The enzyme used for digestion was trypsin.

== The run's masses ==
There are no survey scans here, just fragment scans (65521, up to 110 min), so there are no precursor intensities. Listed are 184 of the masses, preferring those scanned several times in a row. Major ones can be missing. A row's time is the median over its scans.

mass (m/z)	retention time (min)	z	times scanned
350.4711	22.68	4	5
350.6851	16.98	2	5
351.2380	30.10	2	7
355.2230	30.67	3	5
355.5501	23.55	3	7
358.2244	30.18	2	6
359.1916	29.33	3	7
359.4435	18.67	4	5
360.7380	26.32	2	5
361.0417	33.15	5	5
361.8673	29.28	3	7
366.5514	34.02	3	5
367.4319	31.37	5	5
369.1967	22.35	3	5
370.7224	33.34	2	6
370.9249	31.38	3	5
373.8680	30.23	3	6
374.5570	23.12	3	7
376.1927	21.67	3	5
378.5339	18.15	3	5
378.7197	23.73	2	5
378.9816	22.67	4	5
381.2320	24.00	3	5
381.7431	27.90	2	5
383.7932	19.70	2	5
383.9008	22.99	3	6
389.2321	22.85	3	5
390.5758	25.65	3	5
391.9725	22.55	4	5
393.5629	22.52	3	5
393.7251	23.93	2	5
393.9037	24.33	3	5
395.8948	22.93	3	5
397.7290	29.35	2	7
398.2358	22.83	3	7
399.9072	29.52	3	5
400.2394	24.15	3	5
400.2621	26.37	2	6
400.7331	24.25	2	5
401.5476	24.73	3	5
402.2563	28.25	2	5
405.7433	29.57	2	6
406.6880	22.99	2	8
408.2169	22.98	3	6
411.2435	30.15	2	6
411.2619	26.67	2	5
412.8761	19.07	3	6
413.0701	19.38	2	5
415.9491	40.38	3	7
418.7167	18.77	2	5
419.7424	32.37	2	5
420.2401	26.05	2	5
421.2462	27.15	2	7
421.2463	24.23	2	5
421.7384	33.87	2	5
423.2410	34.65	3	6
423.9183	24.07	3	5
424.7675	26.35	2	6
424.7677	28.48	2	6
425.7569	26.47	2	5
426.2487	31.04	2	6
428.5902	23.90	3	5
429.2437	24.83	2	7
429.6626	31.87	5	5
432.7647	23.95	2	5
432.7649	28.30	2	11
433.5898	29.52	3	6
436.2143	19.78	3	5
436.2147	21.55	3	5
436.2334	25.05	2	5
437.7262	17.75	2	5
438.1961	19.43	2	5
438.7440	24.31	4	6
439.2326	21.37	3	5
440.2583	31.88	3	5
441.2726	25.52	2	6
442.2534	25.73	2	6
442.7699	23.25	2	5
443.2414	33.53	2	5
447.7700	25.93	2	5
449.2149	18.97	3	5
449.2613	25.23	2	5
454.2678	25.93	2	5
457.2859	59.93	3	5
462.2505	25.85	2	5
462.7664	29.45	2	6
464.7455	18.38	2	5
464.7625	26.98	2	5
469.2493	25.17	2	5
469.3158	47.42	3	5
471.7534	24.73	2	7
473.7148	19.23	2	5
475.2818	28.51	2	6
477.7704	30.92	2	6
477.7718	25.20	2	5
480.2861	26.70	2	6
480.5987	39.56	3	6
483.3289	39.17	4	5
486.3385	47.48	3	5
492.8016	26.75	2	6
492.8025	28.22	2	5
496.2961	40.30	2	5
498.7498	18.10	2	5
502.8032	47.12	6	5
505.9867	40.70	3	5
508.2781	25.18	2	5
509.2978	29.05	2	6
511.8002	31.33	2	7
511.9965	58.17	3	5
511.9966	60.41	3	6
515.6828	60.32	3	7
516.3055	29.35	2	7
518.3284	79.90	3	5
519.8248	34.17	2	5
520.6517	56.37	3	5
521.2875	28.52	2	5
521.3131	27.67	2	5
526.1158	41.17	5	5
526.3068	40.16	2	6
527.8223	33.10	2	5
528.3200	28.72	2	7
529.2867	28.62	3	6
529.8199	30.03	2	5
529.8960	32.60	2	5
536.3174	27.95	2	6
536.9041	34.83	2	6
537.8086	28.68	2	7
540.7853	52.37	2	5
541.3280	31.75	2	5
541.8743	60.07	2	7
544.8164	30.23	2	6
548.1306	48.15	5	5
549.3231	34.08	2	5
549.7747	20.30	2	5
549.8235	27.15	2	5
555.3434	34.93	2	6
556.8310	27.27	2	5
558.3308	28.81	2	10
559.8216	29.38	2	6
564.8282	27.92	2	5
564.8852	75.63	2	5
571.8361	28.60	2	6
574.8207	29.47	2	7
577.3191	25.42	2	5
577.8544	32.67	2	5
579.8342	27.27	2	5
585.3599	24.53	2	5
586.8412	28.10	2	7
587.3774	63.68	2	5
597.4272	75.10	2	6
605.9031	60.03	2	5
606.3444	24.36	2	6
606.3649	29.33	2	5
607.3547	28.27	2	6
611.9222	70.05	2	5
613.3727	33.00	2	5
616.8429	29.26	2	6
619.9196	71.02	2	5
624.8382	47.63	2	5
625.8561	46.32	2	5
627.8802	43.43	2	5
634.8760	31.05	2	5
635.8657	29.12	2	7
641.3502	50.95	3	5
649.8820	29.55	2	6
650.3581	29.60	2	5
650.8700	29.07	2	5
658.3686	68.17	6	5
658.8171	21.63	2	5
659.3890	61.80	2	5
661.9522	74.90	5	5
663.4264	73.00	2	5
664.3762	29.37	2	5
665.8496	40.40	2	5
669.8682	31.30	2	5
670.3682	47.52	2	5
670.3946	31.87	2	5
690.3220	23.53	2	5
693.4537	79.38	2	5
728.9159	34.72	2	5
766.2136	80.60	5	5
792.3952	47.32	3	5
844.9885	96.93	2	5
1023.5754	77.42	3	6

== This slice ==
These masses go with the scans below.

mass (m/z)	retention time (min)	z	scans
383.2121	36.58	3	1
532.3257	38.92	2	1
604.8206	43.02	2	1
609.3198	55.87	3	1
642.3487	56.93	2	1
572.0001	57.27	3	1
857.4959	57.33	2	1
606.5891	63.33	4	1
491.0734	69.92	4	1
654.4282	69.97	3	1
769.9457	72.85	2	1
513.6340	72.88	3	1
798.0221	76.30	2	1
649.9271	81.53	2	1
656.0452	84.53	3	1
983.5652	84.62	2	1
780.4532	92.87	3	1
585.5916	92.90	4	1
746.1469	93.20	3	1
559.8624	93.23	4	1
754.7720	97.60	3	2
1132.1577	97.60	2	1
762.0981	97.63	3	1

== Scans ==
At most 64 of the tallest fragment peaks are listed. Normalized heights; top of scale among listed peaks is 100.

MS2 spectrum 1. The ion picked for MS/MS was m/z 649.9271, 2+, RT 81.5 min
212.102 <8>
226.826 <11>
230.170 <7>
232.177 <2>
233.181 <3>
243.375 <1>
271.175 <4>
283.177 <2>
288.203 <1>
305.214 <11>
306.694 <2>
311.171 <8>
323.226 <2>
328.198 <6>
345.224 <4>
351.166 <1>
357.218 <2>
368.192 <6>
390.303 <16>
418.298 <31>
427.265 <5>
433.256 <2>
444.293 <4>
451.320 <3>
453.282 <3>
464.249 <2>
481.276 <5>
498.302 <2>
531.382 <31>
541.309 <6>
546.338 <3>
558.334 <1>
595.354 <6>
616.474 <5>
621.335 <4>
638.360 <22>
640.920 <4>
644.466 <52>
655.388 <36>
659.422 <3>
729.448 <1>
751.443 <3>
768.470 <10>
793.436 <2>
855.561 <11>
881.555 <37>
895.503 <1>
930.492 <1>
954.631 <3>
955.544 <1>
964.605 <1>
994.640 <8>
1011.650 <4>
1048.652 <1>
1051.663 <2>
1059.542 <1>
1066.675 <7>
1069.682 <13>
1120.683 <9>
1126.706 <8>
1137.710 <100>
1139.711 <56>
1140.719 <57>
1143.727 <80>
Top hit: (tmtpro)-ILIPNVGLR [99%]
Identified fragments: 212.102: int(PN), 271.175: y(2)-NH3, 288.203: y(2), 305.214: tag ion, 311.171: int(PNV), 328.198: y(6)^2+, 345.224: y(3), 368.192: int(PNVG), 390.303: a(1), 418.298: b(1), 427.265: y(4)-NH3, 444.293: y(4), 481.276: int(PNVGL), 531.382: b(2), 541.309: y(5)-NH3, 558.334: y(5), 616.474: a(3), 638.360: y(6)-NH3, 640.920: precursor-H2O^2+, 644.466: b(3), 655.388: y(6), 751.443: y(7)-NH3, 768.470: y(7), 855.561: b(5), 881.555: y(8), 954.631: b(6), 1011.650: b(7)

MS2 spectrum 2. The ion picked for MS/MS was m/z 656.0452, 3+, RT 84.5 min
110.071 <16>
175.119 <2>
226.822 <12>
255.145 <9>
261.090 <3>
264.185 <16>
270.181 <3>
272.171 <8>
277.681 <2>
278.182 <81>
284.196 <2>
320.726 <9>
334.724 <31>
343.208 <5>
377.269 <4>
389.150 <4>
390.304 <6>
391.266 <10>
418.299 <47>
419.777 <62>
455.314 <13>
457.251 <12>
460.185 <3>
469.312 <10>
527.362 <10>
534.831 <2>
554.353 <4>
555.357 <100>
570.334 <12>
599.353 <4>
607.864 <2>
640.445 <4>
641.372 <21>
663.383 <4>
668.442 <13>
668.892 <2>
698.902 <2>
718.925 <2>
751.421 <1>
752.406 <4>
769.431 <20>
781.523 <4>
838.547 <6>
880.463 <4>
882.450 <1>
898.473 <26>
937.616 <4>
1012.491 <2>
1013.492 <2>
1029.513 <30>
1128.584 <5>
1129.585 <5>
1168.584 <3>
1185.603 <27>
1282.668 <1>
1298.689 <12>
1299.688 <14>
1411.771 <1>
Top hit: (tmtpro)-LHILGVMEQAINAPR [99%]
Identified fragments: 110.071: H immonium, 175.119: y(1), 255.145: y(2)-NH3, 261.090: int(ME), 270.181: int(LGV), 272.171: y(2), 278.182: b(2)^2+, 284.196: int(ILG), 334.724: b(3)^2+, 343.208: y(3), 389.150: int(MEQ), 390.304: a(1), 391.266: b(4)^2+, 418.299: b(1), 419.777: b(5)^2+, 457.251: y(4), 460.185: int(MEQA), 469.312: b(6)^2+, 527.362: a(2), 534.831: b(7)^2+, 555.357: b(2), 570.334: y(5), 599.353: b(8)^2+, 640.445: a(3), 641.372: y(6), 663.383: b(9)^2+, 668.442: b(3), 698.902: b(10)^2+, 752.406: y(7)-NH3, 769.431: y(7), 781.523: b(4), 838.547: b(5), 880.463: y(8)-H2O, 898.473: y(8), 937.616: b(6), 1012.491: y(9)-NH3, 1013.492: y(9)-NH3 M+1, 1029.513: y(9), 1128.584: y(10), 1129.585: y(10) M+1, 1168.584: y(11)-NH3, 1185.603: y(11), 1298.689: y(12), 1299.688: y(12) M+1, 1411.771: y(13)

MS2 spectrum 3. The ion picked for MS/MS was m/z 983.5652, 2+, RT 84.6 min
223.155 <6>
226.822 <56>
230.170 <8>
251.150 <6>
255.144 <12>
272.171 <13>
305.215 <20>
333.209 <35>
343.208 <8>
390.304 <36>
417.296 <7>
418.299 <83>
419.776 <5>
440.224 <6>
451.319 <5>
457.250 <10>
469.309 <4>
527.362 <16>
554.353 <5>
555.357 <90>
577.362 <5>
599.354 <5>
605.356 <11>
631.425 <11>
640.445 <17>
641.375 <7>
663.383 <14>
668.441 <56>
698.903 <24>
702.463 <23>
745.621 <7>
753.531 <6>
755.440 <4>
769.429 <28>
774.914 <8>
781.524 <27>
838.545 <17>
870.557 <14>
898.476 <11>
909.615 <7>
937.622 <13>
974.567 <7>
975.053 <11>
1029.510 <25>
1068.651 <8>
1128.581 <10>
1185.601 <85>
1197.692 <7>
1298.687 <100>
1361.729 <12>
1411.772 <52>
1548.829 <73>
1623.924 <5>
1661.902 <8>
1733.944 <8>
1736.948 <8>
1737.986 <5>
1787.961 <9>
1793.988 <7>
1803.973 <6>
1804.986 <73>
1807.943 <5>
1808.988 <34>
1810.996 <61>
Same neutral mass as scan 2, in a different charge state and at about the same time. Shared peaks include that scan's y(6), y(7), y(8), y(9), y(10), y(11), y(12) and y(13).
Top hit: (tmtpro)-LHILGVMEQAINAPR [99%]
Identified fragments: 223.155: int(HI-CO), 251.150: int(HI), 255.144: y(2)-NH3, 272.171: y(2), 305.215: tag ion, 343.208: y(3), 390.304: a(1), 418.299: b(1), 440.224: y(4)-NH3, 457.250: y(4), 527.362: a(2), 555.357: b(2), 599.354: b(8)^2+, 640.445: a(3), 641.375: y(6), 663.383: b(9)^2+, 668.441: b(3), 698.903: b(10)^2+, 753.531: a(4), 755.440: b(11)^2+, 769.429: y(7), 774.914: y(14)^2+, 781.524: b(4), 838.545: b(5), 898.476: y(8), 909.615: a(6), 937.622: b(6), 974.567: precursor-H2O^2+, 975.053: precursor-NH3^2+, 1029.510: y(9), 1068.651: b(7), 1128.581: y(10), 1185.601: y(11), 1197.692: b(8), 1298.687: y(12), 1411.772: y(13), 1548.829: y(14), 1623.924: b(12)

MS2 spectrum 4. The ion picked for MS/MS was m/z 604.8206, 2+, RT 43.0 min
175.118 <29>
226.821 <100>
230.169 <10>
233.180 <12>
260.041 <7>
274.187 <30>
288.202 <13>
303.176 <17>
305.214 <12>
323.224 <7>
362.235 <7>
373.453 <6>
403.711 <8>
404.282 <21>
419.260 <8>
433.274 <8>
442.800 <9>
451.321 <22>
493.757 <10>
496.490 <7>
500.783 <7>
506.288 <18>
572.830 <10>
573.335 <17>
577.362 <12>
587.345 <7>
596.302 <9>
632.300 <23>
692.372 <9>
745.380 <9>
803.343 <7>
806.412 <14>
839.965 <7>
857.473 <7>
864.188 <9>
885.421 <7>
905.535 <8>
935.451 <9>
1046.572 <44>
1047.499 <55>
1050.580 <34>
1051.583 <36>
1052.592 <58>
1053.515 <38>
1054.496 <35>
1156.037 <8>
Top hit: (tmtpro)-NSWNEVR [98%]
Identified fragments: 175.118: y(1), 274.187: y(2), 305.214: tag ion, 419.260: b(1), 506.288: b(2), 596.302: precursor-NH3^2+, 692.372: b(3), 806.412: b(4), 935.451: b(5)

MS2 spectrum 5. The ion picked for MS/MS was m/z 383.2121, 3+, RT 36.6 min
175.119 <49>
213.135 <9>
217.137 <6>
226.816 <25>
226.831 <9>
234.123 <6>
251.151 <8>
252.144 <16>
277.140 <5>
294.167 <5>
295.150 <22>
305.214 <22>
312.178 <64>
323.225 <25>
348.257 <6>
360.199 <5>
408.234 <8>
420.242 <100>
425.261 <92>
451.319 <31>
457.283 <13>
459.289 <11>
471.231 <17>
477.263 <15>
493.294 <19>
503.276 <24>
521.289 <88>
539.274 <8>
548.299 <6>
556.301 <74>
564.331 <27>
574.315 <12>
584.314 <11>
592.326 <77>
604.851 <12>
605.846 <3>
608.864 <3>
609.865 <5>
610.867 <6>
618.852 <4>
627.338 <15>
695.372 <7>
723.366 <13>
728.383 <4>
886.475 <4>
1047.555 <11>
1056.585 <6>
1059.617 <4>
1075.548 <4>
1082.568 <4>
Top hit: (tmtpro)-DTAMLHR [99%]
Identified fragments: 175.119: y(1), 213.135: y(3)^2+, 251.151: int(LH), 294.167: y(2)-H2O, 295.150: y(2)-NH3, 305.214: tag ion, 312.178: y(2), 408.234: y(3)-NH3, 420.242: b(1), 425.261: y(3), 493.294: a(2), 503.276: b(2)-H2O, 521.289: b(2), 539.274: y(4)-NH3, 556.301: y(4), 564.331: a(3), 574.315: b(3)-H2O, 592.326: b(3), 627.338: y(5), 695.372: a(4), 723.366: b(4), 728.383: y(6)

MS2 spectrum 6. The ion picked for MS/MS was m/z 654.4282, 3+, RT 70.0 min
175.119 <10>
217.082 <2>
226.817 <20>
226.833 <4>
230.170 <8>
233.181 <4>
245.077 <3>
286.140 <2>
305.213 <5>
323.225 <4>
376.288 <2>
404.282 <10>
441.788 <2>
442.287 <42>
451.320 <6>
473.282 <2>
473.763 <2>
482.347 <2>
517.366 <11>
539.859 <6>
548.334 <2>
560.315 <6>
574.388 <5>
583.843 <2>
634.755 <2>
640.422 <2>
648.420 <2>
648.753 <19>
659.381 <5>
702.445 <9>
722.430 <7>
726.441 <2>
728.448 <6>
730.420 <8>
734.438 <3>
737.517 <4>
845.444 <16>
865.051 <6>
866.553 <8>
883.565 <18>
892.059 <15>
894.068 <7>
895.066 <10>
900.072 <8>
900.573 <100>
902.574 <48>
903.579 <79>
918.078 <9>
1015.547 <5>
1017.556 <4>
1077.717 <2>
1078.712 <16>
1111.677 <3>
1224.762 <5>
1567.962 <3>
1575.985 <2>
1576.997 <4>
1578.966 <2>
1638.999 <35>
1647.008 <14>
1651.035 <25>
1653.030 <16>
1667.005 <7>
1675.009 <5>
Top hit: (tmtpro)-K(tmtpro)LLDYLK(tmtpro)R [98%]
Identified fragments: 175.119: y(1), 305.213: tag ion, 442.287: y(4)^2+, 482.347: b(3)^2+, 539.859: b(4)^2+, 648.420: precursor-H2O^3+, 648.753: precursor-NH3^3+, 737.517: b(1), 883.565: y(4), 1078.712: b(4), 1111.677: y(6), 1224.762: y(7)

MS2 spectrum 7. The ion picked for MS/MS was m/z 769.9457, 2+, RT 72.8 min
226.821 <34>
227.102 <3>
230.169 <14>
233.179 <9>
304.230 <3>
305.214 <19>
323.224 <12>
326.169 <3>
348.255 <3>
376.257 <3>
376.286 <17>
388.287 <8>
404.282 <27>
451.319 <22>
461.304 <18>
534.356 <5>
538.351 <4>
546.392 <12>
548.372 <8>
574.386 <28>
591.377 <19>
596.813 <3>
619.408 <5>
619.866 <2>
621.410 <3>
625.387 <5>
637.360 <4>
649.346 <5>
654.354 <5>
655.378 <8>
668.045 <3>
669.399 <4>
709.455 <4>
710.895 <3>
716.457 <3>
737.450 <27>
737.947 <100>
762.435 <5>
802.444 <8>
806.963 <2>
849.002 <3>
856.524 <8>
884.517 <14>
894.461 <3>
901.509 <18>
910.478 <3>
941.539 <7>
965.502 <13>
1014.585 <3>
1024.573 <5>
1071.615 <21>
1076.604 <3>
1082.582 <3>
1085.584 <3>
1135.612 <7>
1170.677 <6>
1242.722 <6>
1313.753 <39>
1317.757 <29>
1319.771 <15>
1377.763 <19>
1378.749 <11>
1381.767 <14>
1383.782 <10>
Top hit: (tmtpro)-VGIYFGM(ox)K(tmtpro) [99%]
Identified fragments: 305.214: tag ion, 376.286: a(1), 404.282: b(1), 451.319: y(1), 461.304: b(2), 534.356: y(2)-CH4SO, 546.392: a(3), 574.386: b(3), 591.377: y(3)-CH4SO, 655.378: y(3), 709.455: a(4), 737.450: b(4), 737.947: precursor-CH4SO^2+, 802.444: y(4), 856.524: a(5), 884.517: b(5), 901.509: y(5)-CH4SO, 941.539: b(6), 965.502: y(5), 1024.573: b(7)-CH4SO, 1071.615: y(7)-CH4SO, 1135.612: y(7)

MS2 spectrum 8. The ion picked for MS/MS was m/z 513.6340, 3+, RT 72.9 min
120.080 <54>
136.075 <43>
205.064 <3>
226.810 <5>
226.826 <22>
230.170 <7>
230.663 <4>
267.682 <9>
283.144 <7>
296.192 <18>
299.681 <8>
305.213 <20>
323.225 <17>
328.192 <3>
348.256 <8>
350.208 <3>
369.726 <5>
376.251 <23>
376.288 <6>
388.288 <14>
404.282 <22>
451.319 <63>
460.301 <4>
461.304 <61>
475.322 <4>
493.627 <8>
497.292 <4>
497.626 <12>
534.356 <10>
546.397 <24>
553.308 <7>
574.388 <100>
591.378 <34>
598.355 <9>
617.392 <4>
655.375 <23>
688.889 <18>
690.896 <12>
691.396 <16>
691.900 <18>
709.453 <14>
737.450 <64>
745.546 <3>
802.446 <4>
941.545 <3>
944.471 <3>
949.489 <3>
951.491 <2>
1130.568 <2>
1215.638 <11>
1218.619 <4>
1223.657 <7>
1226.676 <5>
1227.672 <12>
The same neutral mass as scan 7, in a different charge state and at about the same time. The peaks in common include scan 7's b(1), b(2), b(3), b(4), b(6), y(1), y(3) and y(4).
Top hit: (tmtpro)-VGIYFGM(ox)K(tmtpro) [99%]
Identified fragments: 120.080: F immonium, 136.075: Y immonium, 205.064: int(GM(ox)), 267.682: y(2)-CH4SO^2+, 296.192: y(3)-CH4SO^2+, 299.681: y(2)^2+, 305.213: tag ion, 328.192: y(3)^2+, 376.288: a(1), 404.282: b(1), 451.319: y(1), 461.304: b(2), 534.356: y(2)-CH4SO, 546.397: a(3), 574.388: b(3), 591.378: y(3)-CH4SO, 598.355: y(2), 655.375: y(3), 709.453: a(4), 737.450: b(4), 802.446: y(4), 941.545: b(6)

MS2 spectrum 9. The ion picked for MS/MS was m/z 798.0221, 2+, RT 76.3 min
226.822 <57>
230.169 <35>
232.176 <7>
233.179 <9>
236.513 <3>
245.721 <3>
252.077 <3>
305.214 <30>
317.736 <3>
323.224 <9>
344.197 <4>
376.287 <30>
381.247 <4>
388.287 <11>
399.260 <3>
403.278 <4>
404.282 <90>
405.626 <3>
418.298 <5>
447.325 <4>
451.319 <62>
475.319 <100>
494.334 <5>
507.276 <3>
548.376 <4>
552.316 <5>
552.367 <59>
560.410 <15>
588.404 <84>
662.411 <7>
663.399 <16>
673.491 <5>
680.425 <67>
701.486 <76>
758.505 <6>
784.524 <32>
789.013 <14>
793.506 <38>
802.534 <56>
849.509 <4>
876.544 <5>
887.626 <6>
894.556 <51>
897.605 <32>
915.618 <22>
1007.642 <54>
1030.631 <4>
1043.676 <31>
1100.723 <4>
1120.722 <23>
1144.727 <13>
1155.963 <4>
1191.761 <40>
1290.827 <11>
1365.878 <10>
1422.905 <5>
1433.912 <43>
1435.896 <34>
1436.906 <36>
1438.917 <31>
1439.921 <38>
Top hit: (tmtpro)-VAILTIQTK(tmtpro) [99%]
Identified fragments: 305.214: tag ion, 376.287: a(1), 399.260: int(AILT), 404.282: b(1), 447.325: a(2), 451.319: y(1), 475.319: b(2), 552.367: y(2), 560.410: a(3), 588.404: b(3), 662.411: y(3)-H2O, 663.399: y(3)-NH3, 673.491: a(4), 680.425: y(3), 701.486: b(4), 784.524: b(5)-H2O, 789.013: precursor-H2O^2+, 793.506: y(4), 802.534: b(5), 876.544: y(5)-H2O, 887.626: a(6), 894.556: y(5), 897.605: b(6)-H2O, 915.618: b(6), 1007.642: y(6), 1043.676: b(7), 1120.722: y(7), 1144.727: b(8), 1191.761: y(8)

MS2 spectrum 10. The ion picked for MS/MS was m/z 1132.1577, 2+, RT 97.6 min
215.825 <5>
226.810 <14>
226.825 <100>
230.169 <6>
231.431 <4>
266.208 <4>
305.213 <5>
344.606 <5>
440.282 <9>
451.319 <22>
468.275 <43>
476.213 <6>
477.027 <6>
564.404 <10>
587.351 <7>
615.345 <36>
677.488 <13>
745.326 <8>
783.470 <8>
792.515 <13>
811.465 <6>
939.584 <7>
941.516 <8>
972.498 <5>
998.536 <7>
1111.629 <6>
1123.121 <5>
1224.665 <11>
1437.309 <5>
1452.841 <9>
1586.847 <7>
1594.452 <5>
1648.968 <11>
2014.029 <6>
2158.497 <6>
Top hit: (tmtpro)-YFPVEGLNVFDLLK(tmtpro) at M+1 [99%]
Identified fragments: 305.213: tag ion, 440.282: a(1), 451.319: y(1), 468.275: b(1), 476.213: int(NVFD), 564.404: y(2), 587.351: a(2), 615.345: b(2), 677.488: y(3), 783.470: a(4), 792.515: y(4), 811.465: b(4), 939.584: y(5), 1224.665: b(8)

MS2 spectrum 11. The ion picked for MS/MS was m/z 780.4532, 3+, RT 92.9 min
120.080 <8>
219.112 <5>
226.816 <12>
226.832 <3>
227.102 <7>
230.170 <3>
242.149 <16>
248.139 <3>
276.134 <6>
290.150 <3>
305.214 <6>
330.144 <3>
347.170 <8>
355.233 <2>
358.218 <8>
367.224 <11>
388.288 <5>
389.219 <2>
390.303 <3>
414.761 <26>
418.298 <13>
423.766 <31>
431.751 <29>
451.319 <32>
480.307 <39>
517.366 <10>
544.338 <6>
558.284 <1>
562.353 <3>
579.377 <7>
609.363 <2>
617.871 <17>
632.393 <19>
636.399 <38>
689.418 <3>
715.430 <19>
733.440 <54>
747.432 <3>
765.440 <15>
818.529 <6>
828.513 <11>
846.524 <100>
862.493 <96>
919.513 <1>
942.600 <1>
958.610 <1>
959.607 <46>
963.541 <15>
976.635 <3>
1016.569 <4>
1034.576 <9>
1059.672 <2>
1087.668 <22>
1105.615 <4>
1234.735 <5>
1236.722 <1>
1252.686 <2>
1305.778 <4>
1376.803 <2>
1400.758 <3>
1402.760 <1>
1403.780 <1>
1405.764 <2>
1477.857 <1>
Top hit: (tmtpro)-IVDTLLQFAATPEGQK(tmtpro) [99%]
Identified fragments: 120.080: F immonium, 219.112: int(FA), 227.102: int(PE), 242.149: int(LQ), 248.139: int(QF-CO), 276.134: int(QF), 290.150: int(FAA), 305.214: tag ion, 347.170: int(QFA), 355.233: int(LLQ), 389.219: int(LQF), 390.303: a(1), 418.298: b(1), 431.751: y(5)^2+, 451.319: y(1), 517.366: b(2), 562.353: y(2)-NH3, 579.377: y(2), 632.393: b(3), 636.399: y(3), 715.430: b(4)-H2O, 733.440: b(4), 747.432: y(4)-H2O, 765.440: y(4), 818.529: a(5), 828.513: b(5)-H2O, 846.524: b(5), 862.493: y(5), 959.607: b(6), 963.541: y(6), 1016.569: y(7)-H2O, 1034.576: y(7), 1059.672: a(7), 1087.668: b(7), 1105.615: y(8), 1234.735: b(8), 1252.686: y(9), 1305.778: b(9), 1376.803: b(10), 1477.857: b(11)

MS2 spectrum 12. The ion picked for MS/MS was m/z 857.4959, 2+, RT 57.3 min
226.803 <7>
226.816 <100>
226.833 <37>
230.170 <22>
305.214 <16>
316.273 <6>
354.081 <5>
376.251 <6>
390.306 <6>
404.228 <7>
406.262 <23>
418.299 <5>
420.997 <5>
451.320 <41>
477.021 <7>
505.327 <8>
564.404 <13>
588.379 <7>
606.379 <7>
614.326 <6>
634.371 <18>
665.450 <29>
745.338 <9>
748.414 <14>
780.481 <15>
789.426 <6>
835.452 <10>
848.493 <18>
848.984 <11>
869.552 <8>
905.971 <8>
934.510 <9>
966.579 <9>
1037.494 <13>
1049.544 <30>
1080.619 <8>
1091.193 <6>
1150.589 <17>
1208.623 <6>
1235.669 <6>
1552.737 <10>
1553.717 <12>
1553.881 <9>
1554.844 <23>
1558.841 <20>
Top hit: (tmtpro)-TVENSVDTLK(tmtpro) [99%]
Identified fragments: 305.214: tag ion, 406.262: b(1), 451.320: y(1), 505.327: b(2), 564.404: y(2), 606.379: a(3), 634.371: b(3), 665.450: y(3), 748.414: b(4), 780.481: y(4), 835.452: b(5), 848.493: precursor-H2O^2+, 848.984: precursor-NH3^2+, 934.510: b(6), 966.579: y(6), 1049.544: b(7), 1080.619: y(7), 1150.589: b(8)

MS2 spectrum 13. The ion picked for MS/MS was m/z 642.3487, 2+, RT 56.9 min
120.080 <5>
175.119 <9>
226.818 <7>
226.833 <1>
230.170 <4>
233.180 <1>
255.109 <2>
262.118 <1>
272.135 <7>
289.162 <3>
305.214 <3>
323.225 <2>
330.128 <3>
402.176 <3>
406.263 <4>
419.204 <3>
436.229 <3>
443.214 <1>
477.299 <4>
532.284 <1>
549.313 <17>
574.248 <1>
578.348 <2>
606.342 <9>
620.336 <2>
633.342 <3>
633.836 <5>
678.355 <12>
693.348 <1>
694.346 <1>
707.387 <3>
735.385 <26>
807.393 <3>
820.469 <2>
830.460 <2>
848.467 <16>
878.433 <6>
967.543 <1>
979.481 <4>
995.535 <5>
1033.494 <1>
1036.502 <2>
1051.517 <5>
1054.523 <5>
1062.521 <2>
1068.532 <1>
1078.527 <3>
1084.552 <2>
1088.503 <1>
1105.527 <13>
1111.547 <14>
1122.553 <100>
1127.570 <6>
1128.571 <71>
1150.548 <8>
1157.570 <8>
Top hit: (tmtpro)-TAEELFNR [99%]
Identified fragments: 120.080: F immonium, 175.119: y(1), 272.135: y(2)-NH3, 289.162: y(2), 305.214: tag ion, 330.128: int(AEE), 406.263: b(1), 419.204: y(3)-NH3, 436.229: y(3), 443.214: int(AEEL), 477.299: b(2), 532.284: y(4)-NH3, 549.313: y(4), 578.348: a(3), 606.342: b(3), 633.342: precursor-H2O^2+, 633.836: precursor-NH3^2+, 678.355: y(5), 707.387: a(4), 735.385: b(4), 807.393: y(6), 820.469: a(5), 830.460: b(5)-H2O, 848.467: b(5), 878.433: y(7), 967.543: a(6), 995.535: b(6)

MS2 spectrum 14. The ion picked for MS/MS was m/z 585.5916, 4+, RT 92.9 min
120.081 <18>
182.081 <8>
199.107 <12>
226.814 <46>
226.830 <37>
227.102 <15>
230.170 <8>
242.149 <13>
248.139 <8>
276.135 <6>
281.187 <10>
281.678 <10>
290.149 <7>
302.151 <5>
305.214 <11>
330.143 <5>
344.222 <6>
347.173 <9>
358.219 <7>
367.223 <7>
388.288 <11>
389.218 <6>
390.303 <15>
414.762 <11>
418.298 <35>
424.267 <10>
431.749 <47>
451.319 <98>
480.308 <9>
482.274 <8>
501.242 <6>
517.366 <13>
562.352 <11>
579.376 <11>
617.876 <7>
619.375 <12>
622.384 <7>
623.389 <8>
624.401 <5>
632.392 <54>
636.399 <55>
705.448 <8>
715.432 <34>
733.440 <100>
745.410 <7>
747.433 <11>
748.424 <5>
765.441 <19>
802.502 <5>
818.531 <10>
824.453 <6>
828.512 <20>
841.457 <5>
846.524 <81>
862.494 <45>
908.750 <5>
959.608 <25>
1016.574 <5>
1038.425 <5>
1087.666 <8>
The same neutral mass as scan 11, at another charge and at about the same time. Recurring here: scan 11's b(6), b(7), y(1), y(2), y(3), y(4), y(5) and y(5)^2+.
Top hit: (tmtpro)-IVDTLLQFAATPEGQK(tmtpro) [99%]
Identified fragments: 120.081: F immonium, 199.107: int(TP), 227.102: int(PE), 242.149: int(LQ), 248.139: int(QF-CO), 276.135: int(QF), 281.678: y(2)-NH3^2+, 290.149: int(FAA), 305.214: tag ion, 347.173: int(QFA), 389.218: int(LQF), 390.303: a(1), 418.298: b(1), 431.749: y(5)^2+, 451.319: y(1), 482.274: y(6)^2+, 517.366: b(2), 562.352: y(2)-NH3, 579.376: y(2), 619.375: y(3)-NH3, 632.392: b(3), 636.399: y(3), 705.448: a(4), 715.432: b(4)-H2O, 733.440: b(4), 747.433: y(4)-H2O, 765.441: y(4), 818.531: a(5), 828.512: b(5)-H2O, 846.524: b(5), 862.494: y(5), 959.608: b(6), 1016.574: y(7)-H2O, 1087.666: b(7)

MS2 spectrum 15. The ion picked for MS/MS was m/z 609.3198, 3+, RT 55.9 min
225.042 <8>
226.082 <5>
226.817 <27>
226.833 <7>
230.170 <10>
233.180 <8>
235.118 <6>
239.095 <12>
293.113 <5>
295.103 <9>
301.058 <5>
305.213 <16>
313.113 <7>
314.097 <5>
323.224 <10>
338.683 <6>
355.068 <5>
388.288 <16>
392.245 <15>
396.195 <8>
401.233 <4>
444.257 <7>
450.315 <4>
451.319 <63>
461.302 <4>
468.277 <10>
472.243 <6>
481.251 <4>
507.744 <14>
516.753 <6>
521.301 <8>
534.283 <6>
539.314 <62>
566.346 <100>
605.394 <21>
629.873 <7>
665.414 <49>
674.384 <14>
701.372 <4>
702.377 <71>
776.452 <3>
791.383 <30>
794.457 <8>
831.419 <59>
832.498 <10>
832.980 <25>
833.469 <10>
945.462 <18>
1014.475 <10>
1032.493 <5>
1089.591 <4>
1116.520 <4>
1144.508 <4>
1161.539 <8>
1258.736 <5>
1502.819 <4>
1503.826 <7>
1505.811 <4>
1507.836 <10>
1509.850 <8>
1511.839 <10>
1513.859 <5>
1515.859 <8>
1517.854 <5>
Top hit: (tmtpro)-SFYENSEVDK(tmtpro) [99%]
Identified fragments: 293.113: int(YE), 305.213: tag ion, 392.245: b(1), 451.319: y(1), 521.301: b(2)-H2O, 539.314: b(2), 566.346: y(2), 665.414: y(3), 674.384: a(3), 702.377: b(3), 776.452: y(4)-H2O, 794.457: y(4), 831.419: b(4), 945.462: b(5), 1014.475: b(6)-H2O, 1032.493: b(6), 1144.508: b(7)-NH3, 1161.539: b(7)

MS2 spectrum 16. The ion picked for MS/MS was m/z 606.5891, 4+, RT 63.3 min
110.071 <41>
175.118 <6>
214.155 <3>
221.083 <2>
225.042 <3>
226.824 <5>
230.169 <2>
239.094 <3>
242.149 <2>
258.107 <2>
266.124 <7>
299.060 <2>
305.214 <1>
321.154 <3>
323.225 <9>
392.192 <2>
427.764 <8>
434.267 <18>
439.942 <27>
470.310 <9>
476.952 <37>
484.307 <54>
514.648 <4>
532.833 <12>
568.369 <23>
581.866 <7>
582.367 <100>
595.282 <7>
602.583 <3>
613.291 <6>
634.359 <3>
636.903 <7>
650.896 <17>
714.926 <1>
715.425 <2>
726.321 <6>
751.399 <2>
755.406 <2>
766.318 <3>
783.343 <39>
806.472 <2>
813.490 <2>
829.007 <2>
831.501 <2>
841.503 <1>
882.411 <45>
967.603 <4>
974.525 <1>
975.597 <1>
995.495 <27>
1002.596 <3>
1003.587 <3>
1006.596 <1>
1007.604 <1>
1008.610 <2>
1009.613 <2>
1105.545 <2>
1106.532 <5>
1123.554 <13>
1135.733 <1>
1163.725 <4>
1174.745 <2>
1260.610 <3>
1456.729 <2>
Top hit: no confident match

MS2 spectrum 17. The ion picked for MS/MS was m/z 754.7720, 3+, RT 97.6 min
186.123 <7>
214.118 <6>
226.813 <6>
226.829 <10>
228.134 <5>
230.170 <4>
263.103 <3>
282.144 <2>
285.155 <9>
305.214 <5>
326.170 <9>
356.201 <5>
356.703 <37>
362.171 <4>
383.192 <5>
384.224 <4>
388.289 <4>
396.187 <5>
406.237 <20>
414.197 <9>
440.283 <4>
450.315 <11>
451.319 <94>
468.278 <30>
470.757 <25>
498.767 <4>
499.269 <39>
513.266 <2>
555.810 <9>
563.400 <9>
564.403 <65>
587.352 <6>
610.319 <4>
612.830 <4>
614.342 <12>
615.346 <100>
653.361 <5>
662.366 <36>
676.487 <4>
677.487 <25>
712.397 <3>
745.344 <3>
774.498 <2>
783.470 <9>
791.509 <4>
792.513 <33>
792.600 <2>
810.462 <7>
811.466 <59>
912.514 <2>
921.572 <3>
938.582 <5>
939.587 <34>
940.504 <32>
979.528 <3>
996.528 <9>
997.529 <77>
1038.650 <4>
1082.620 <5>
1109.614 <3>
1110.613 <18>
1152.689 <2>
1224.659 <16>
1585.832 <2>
Top hit: (tmtpro)-YFPVEGLNVFDLLK(tmtpro) [99%]
Identified fragments: 186.123: int(NV-CO), 214.118: int(NV), 228.134: int(LN), 263.103: int(FD), 285.155: int(GLN), 305.214: tag ion, 326.170: int(PVE), 362.171: int(VFD), 383.192: int(PVEG), 384.224: int(GLNV), 414.197: int(EGLN), 440.283: a(1), 451.319: y(1), 468.278: b(1), 564.403: y(2), 587.352: a(2), 610.319: int(PVEGLN), 615.346: b(2), 677.487: y(3), 712.397: b(3), 774.498: y(4)-H2O, 783.470: a(4), 792.513: y(4), 811.466: b(4), 912.514: a(5), 921.572: y(5)-H2O, 939.587: y(5), 940.504: b(5), 979.528: b(6)-H2O, 997.529: b(6), 1038.650: y(6), 1082.620: a(7), 1110.613: b(7), 1152.689: y(7), 1224.659: b(8), 1585.832: b(11)

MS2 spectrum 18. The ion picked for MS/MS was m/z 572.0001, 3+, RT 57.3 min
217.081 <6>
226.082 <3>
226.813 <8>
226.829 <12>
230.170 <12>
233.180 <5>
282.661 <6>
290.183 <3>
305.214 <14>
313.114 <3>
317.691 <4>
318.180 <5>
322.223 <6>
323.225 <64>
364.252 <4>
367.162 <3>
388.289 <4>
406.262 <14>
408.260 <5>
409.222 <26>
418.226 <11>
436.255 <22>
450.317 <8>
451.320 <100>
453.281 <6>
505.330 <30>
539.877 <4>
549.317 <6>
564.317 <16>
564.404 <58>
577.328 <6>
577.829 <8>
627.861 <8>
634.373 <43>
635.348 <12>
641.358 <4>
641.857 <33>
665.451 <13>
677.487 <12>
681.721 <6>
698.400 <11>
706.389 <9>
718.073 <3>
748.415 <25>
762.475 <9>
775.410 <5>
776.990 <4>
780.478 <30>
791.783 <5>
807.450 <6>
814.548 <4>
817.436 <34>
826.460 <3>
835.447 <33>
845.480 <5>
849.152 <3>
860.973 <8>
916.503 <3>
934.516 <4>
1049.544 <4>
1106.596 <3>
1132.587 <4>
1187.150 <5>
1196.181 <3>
The same neutral mass as scan 12, in a different charge state and at about the same time. The peaks in common include that scan's b(4), b(5), b(6), b(7), y(1), y(2), y(3) and y(4).
Top hit: (tmtpro)-TVENSVDTLK(tmtpro) [99%]
Identified fragments: 217.081: int(DT), 305.214: tag ion, 406.262: b(1), 451.320: y(1), 505.330: b(2), 564.404: y(2), 634.373: b(3), 665.451: y(3), 748.415: b(4), 762.475: y(4)-H2O, 780.478: y(4), 807.450: a(5), 817.436: b(5)-H2O, 835.447: b(5), 916.503: b(6)-H2O, 934.516: b(6), 1049.544: b(7), 1132.587: b(8)-H2O

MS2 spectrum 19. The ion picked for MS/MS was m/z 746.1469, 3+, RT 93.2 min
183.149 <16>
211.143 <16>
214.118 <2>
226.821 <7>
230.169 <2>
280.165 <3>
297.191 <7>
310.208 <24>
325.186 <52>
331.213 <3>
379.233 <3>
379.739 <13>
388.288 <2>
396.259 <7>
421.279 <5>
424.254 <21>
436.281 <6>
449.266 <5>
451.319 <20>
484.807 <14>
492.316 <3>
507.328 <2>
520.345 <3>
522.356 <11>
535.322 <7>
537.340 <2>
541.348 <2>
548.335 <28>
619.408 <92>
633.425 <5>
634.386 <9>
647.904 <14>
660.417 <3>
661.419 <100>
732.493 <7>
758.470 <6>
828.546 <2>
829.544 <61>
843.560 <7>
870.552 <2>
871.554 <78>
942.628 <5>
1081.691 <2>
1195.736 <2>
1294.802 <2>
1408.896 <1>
Top hit: (tmtpro)-GSVIPLPLNVIPLPAK(tmtpro) [99%]
Identified fragments: 183.149: int(IP-CO), 211.143: int(IP), 214.118: int(NV), 310.208: y(3)^2+, 325.186: int(PLN), 379.233: int(PLPA), 421.279: int(IPLP), 424.254: int(PLNV), 449.266: b(2), 451.319: y(1), 520.345: a(3), 522.356: y(2), 535.322: int(PLPLN), 537.340: int(PLNVI), 548.335: b(3), 619.408: y(3), 633.425: a(4), 634.386: int(PLPLNV), 661.419: b(4), 732.493: y(4), 758.470: b(5), 829.544: y(5), 843.560: a(6), 871.554: b(6), 942.628: y(6), 1081.691: b(8), 1195.736: b(9), 1294.802: b(10)

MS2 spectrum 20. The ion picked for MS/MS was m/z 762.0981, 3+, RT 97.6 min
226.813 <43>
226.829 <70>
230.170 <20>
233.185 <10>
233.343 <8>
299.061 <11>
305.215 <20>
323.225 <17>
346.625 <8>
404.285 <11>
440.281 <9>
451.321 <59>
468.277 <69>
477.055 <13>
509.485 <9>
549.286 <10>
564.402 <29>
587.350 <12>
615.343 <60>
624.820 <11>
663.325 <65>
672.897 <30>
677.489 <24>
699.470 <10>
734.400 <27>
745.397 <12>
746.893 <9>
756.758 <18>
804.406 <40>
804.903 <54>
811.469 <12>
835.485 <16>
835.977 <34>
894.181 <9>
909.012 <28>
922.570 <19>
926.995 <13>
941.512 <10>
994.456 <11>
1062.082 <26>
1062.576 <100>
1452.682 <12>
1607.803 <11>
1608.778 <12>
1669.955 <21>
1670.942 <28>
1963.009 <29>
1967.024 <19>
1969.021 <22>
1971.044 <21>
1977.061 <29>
Compared with scan 17, the neutral mass is about 21.98 Da heavier. Shared peaks include scan 17's b(1), b(2), b(4), y(1), y(2) and y(3). Moved by the same mass: scan 17's b(11) to 1607.803.
Top hit: (tmtpro)-YFPVEGLNVFDLLK(tmtpro), carrying a sodium ion in place of a proton (+21.982 Da) at an undetermined site [90%]
Identified fragments: 305.215: tag ion, 440.281: a(1), 451.321: y(1), 468.277: b(1), 564.402: y(2), 587.350: a(2), 615.343: b(2), 672.897: y(9)^2+, 677.489: y(3), 811.469: b(4), 835.485: y(12)^2+, 909.012: y(13)^2+, 1607.803: b(11), 1669.955: y(12)

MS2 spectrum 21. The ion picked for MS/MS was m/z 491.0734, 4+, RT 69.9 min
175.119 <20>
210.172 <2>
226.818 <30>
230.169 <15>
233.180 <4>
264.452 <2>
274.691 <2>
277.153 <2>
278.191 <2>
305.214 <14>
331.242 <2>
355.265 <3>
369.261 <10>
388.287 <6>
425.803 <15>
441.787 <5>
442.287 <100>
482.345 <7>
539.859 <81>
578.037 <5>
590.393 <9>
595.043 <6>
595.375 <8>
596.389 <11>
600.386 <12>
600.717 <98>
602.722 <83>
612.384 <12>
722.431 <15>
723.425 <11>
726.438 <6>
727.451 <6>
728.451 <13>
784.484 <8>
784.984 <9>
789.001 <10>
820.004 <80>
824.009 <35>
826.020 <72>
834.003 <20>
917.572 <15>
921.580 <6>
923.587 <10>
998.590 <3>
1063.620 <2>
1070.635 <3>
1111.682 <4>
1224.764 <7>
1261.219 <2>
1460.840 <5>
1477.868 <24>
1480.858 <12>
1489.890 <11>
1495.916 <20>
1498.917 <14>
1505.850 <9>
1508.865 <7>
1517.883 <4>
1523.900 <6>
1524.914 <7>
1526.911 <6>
Same neutral mass as scan 6, in a different charge state and at about the same time. Shared peaks include that scan's b(3)^2+, b(4)^2+, y(1), y(4)^2+, y(6) and y(7).
Top hit: (tmtpro)-K(tmtpro)LLDYLK(tmtpro)R [99%]
Identified fragments: 175.119: y(1), 305.214: tag ion, 369.261: b(1)^2+, 425.803: b(2)^2+, 442.287: y(4)^2+, 482.345: b(3)^2+, 539.859: b(4)^2+, 590.393: y(2)-NH3, 596.389: b(7)^3+, 612.384: b(5)-H2O^2+, 998.590: y(5), 1111.682: y(6), 1224.764: y(7)

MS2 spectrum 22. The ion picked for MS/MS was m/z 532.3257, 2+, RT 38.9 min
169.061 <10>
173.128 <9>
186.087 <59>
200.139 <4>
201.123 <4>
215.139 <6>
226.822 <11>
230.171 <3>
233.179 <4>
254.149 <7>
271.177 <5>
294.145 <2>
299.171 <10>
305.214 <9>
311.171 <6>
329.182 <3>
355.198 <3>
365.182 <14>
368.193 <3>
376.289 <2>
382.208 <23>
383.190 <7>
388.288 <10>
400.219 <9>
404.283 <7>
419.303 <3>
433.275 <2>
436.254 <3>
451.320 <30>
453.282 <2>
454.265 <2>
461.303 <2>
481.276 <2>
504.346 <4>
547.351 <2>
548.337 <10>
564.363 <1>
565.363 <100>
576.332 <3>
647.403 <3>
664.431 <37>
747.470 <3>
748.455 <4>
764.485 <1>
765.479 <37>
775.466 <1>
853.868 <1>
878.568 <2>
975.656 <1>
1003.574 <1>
Top hit: ANITVNK(tmtpro) [99%]
Identified fragments: 169.061: b(2)-NH3, 173.128: int(TV-CO), 186.087: b(2), 201.123: int(TV), 215.139: int(IT), 271.177: a(3), 299.171: b(3), 305.214: tag ion, 311.171: int(NIT-H2O), 329.182: int(NIT), 382.208: b(4)-H2O, 383.190: b(4)-NH3, 400.219: b(4), 451.320: y(1), 481.276: b(5)-H2O, 547.351: y(2)-H2O, 548.337: y(2)-NH3, 565.363: y(2), 647.403: y(3)-NH3, 664.431: y(3), 747.470: y(4)-H2O, 748.455: y(4)-NH3, 765.479: y(4), 878.568: y(5)

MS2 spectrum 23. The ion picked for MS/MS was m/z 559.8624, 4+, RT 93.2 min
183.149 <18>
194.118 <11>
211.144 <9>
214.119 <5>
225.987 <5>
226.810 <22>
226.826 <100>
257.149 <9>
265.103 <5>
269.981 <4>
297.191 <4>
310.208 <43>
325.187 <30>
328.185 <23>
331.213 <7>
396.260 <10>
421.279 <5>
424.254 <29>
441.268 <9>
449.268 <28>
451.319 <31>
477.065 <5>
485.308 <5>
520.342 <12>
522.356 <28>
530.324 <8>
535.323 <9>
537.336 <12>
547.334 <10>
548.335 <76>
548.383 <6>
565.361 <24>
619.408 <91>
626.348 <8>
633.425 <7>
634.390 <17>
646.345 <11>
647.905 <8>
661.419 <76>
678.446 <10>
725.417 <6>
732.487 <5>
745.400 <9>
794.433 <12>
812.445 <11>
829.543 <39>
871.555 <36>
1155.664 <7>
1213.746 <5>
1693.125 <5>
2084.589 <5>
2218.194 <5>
Top hit: (tmtpro)-GSVIPLPLNIVPLPAK(tmtpro) [70%]; (tmtpro)-GSVIPLPLNVIPLPAK(tmtpro) [20%]
Identified fragments under the best match: 183.149: int(IP-CO), 211.144: int(IP), 310.208: y(3)^2+, 325.187: int(PLN), 421.279: int(IPLP), 424.254: int(NIVP), 449.268: b(2), 451.319: y(1), 520.342: a(3), 522.356: y(2), 530.324: b(3)-H2O, 535.323: int(PLPLN), 537.336: int(PLNIV), 548.335: b(3), 619.408: y(3), 633.425: a(4), 634.390: int(PLNIVP), 661.419: b(4), 732.487: y(4), 829.543: y(5), 871.555: b(6)

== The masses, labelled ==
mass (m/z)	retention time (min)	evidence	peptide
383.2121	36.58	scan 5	(tmtpro)-DTAMLHR
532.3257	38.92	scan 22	ANITVNK(tmtpro)
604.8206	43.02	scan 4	(tmtpro)-NSWNEVR
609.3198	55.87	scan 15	(tmtpro)-SFYENSEVDK(tmtpro)
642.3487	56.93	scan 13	(tmtpro)-TAEELFNR
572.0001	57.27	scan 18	(tmtpro)-TVENSVDTLK(tmtpro)
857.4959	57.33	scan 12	(tmtpro)-TVENSVDTLK(tmtpro)
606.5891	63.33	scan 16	no label
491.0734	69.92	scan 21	(tmtpro)-K(tmtpro)LLDYLK(tmtpro)R
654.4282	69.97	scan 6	(tmtpro)-K(tmtpro)LLDYLK(tmtpro)R
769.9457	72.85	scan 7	(tmtpro)-VGIYFGM(ox)K(tmtpro)
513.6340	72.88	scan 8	(tmtpro)-VGIYFGM(ox)K(tmtpro)
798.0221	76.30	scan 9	(tmtpro)-VAILTIQTK(tmtpro)
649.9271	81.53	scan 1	(tmtpro)-ILIPNVGLR
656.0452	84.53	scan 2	(tmtpro)-LHILGVMEQAINAPR
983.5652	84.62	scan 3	(tmtpro)-LHILGVMEQAINAPR
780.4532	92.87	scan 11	(tmtpro)-IVDTLLQFAATPEGQK(tmtpro)
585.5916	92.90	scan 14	(tmtpro)-IVDTLLQFAATPEGQK(tmtpro)
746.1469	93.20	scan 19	(tmtpro)-GSVIPLPLNVIPLPAK(tmtpro)
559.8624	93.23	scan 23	(tmtpro)-GSVIPLPLNIVPLPAK(tmtpro) (uncertain)
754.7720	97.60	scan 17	(tmtpro)-YFPVEGLNVFDLLK(tmtpro)
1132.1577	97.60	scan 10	(tmtpro)-YFPVEGLNVFDLLK(tmtpro) at M+1
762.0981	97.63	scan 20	(tmtpro)-YFPVEGLNVFDLLK(tmtpro) with a sodium ion in place of a proton (+21.982 Da) (unlocalised)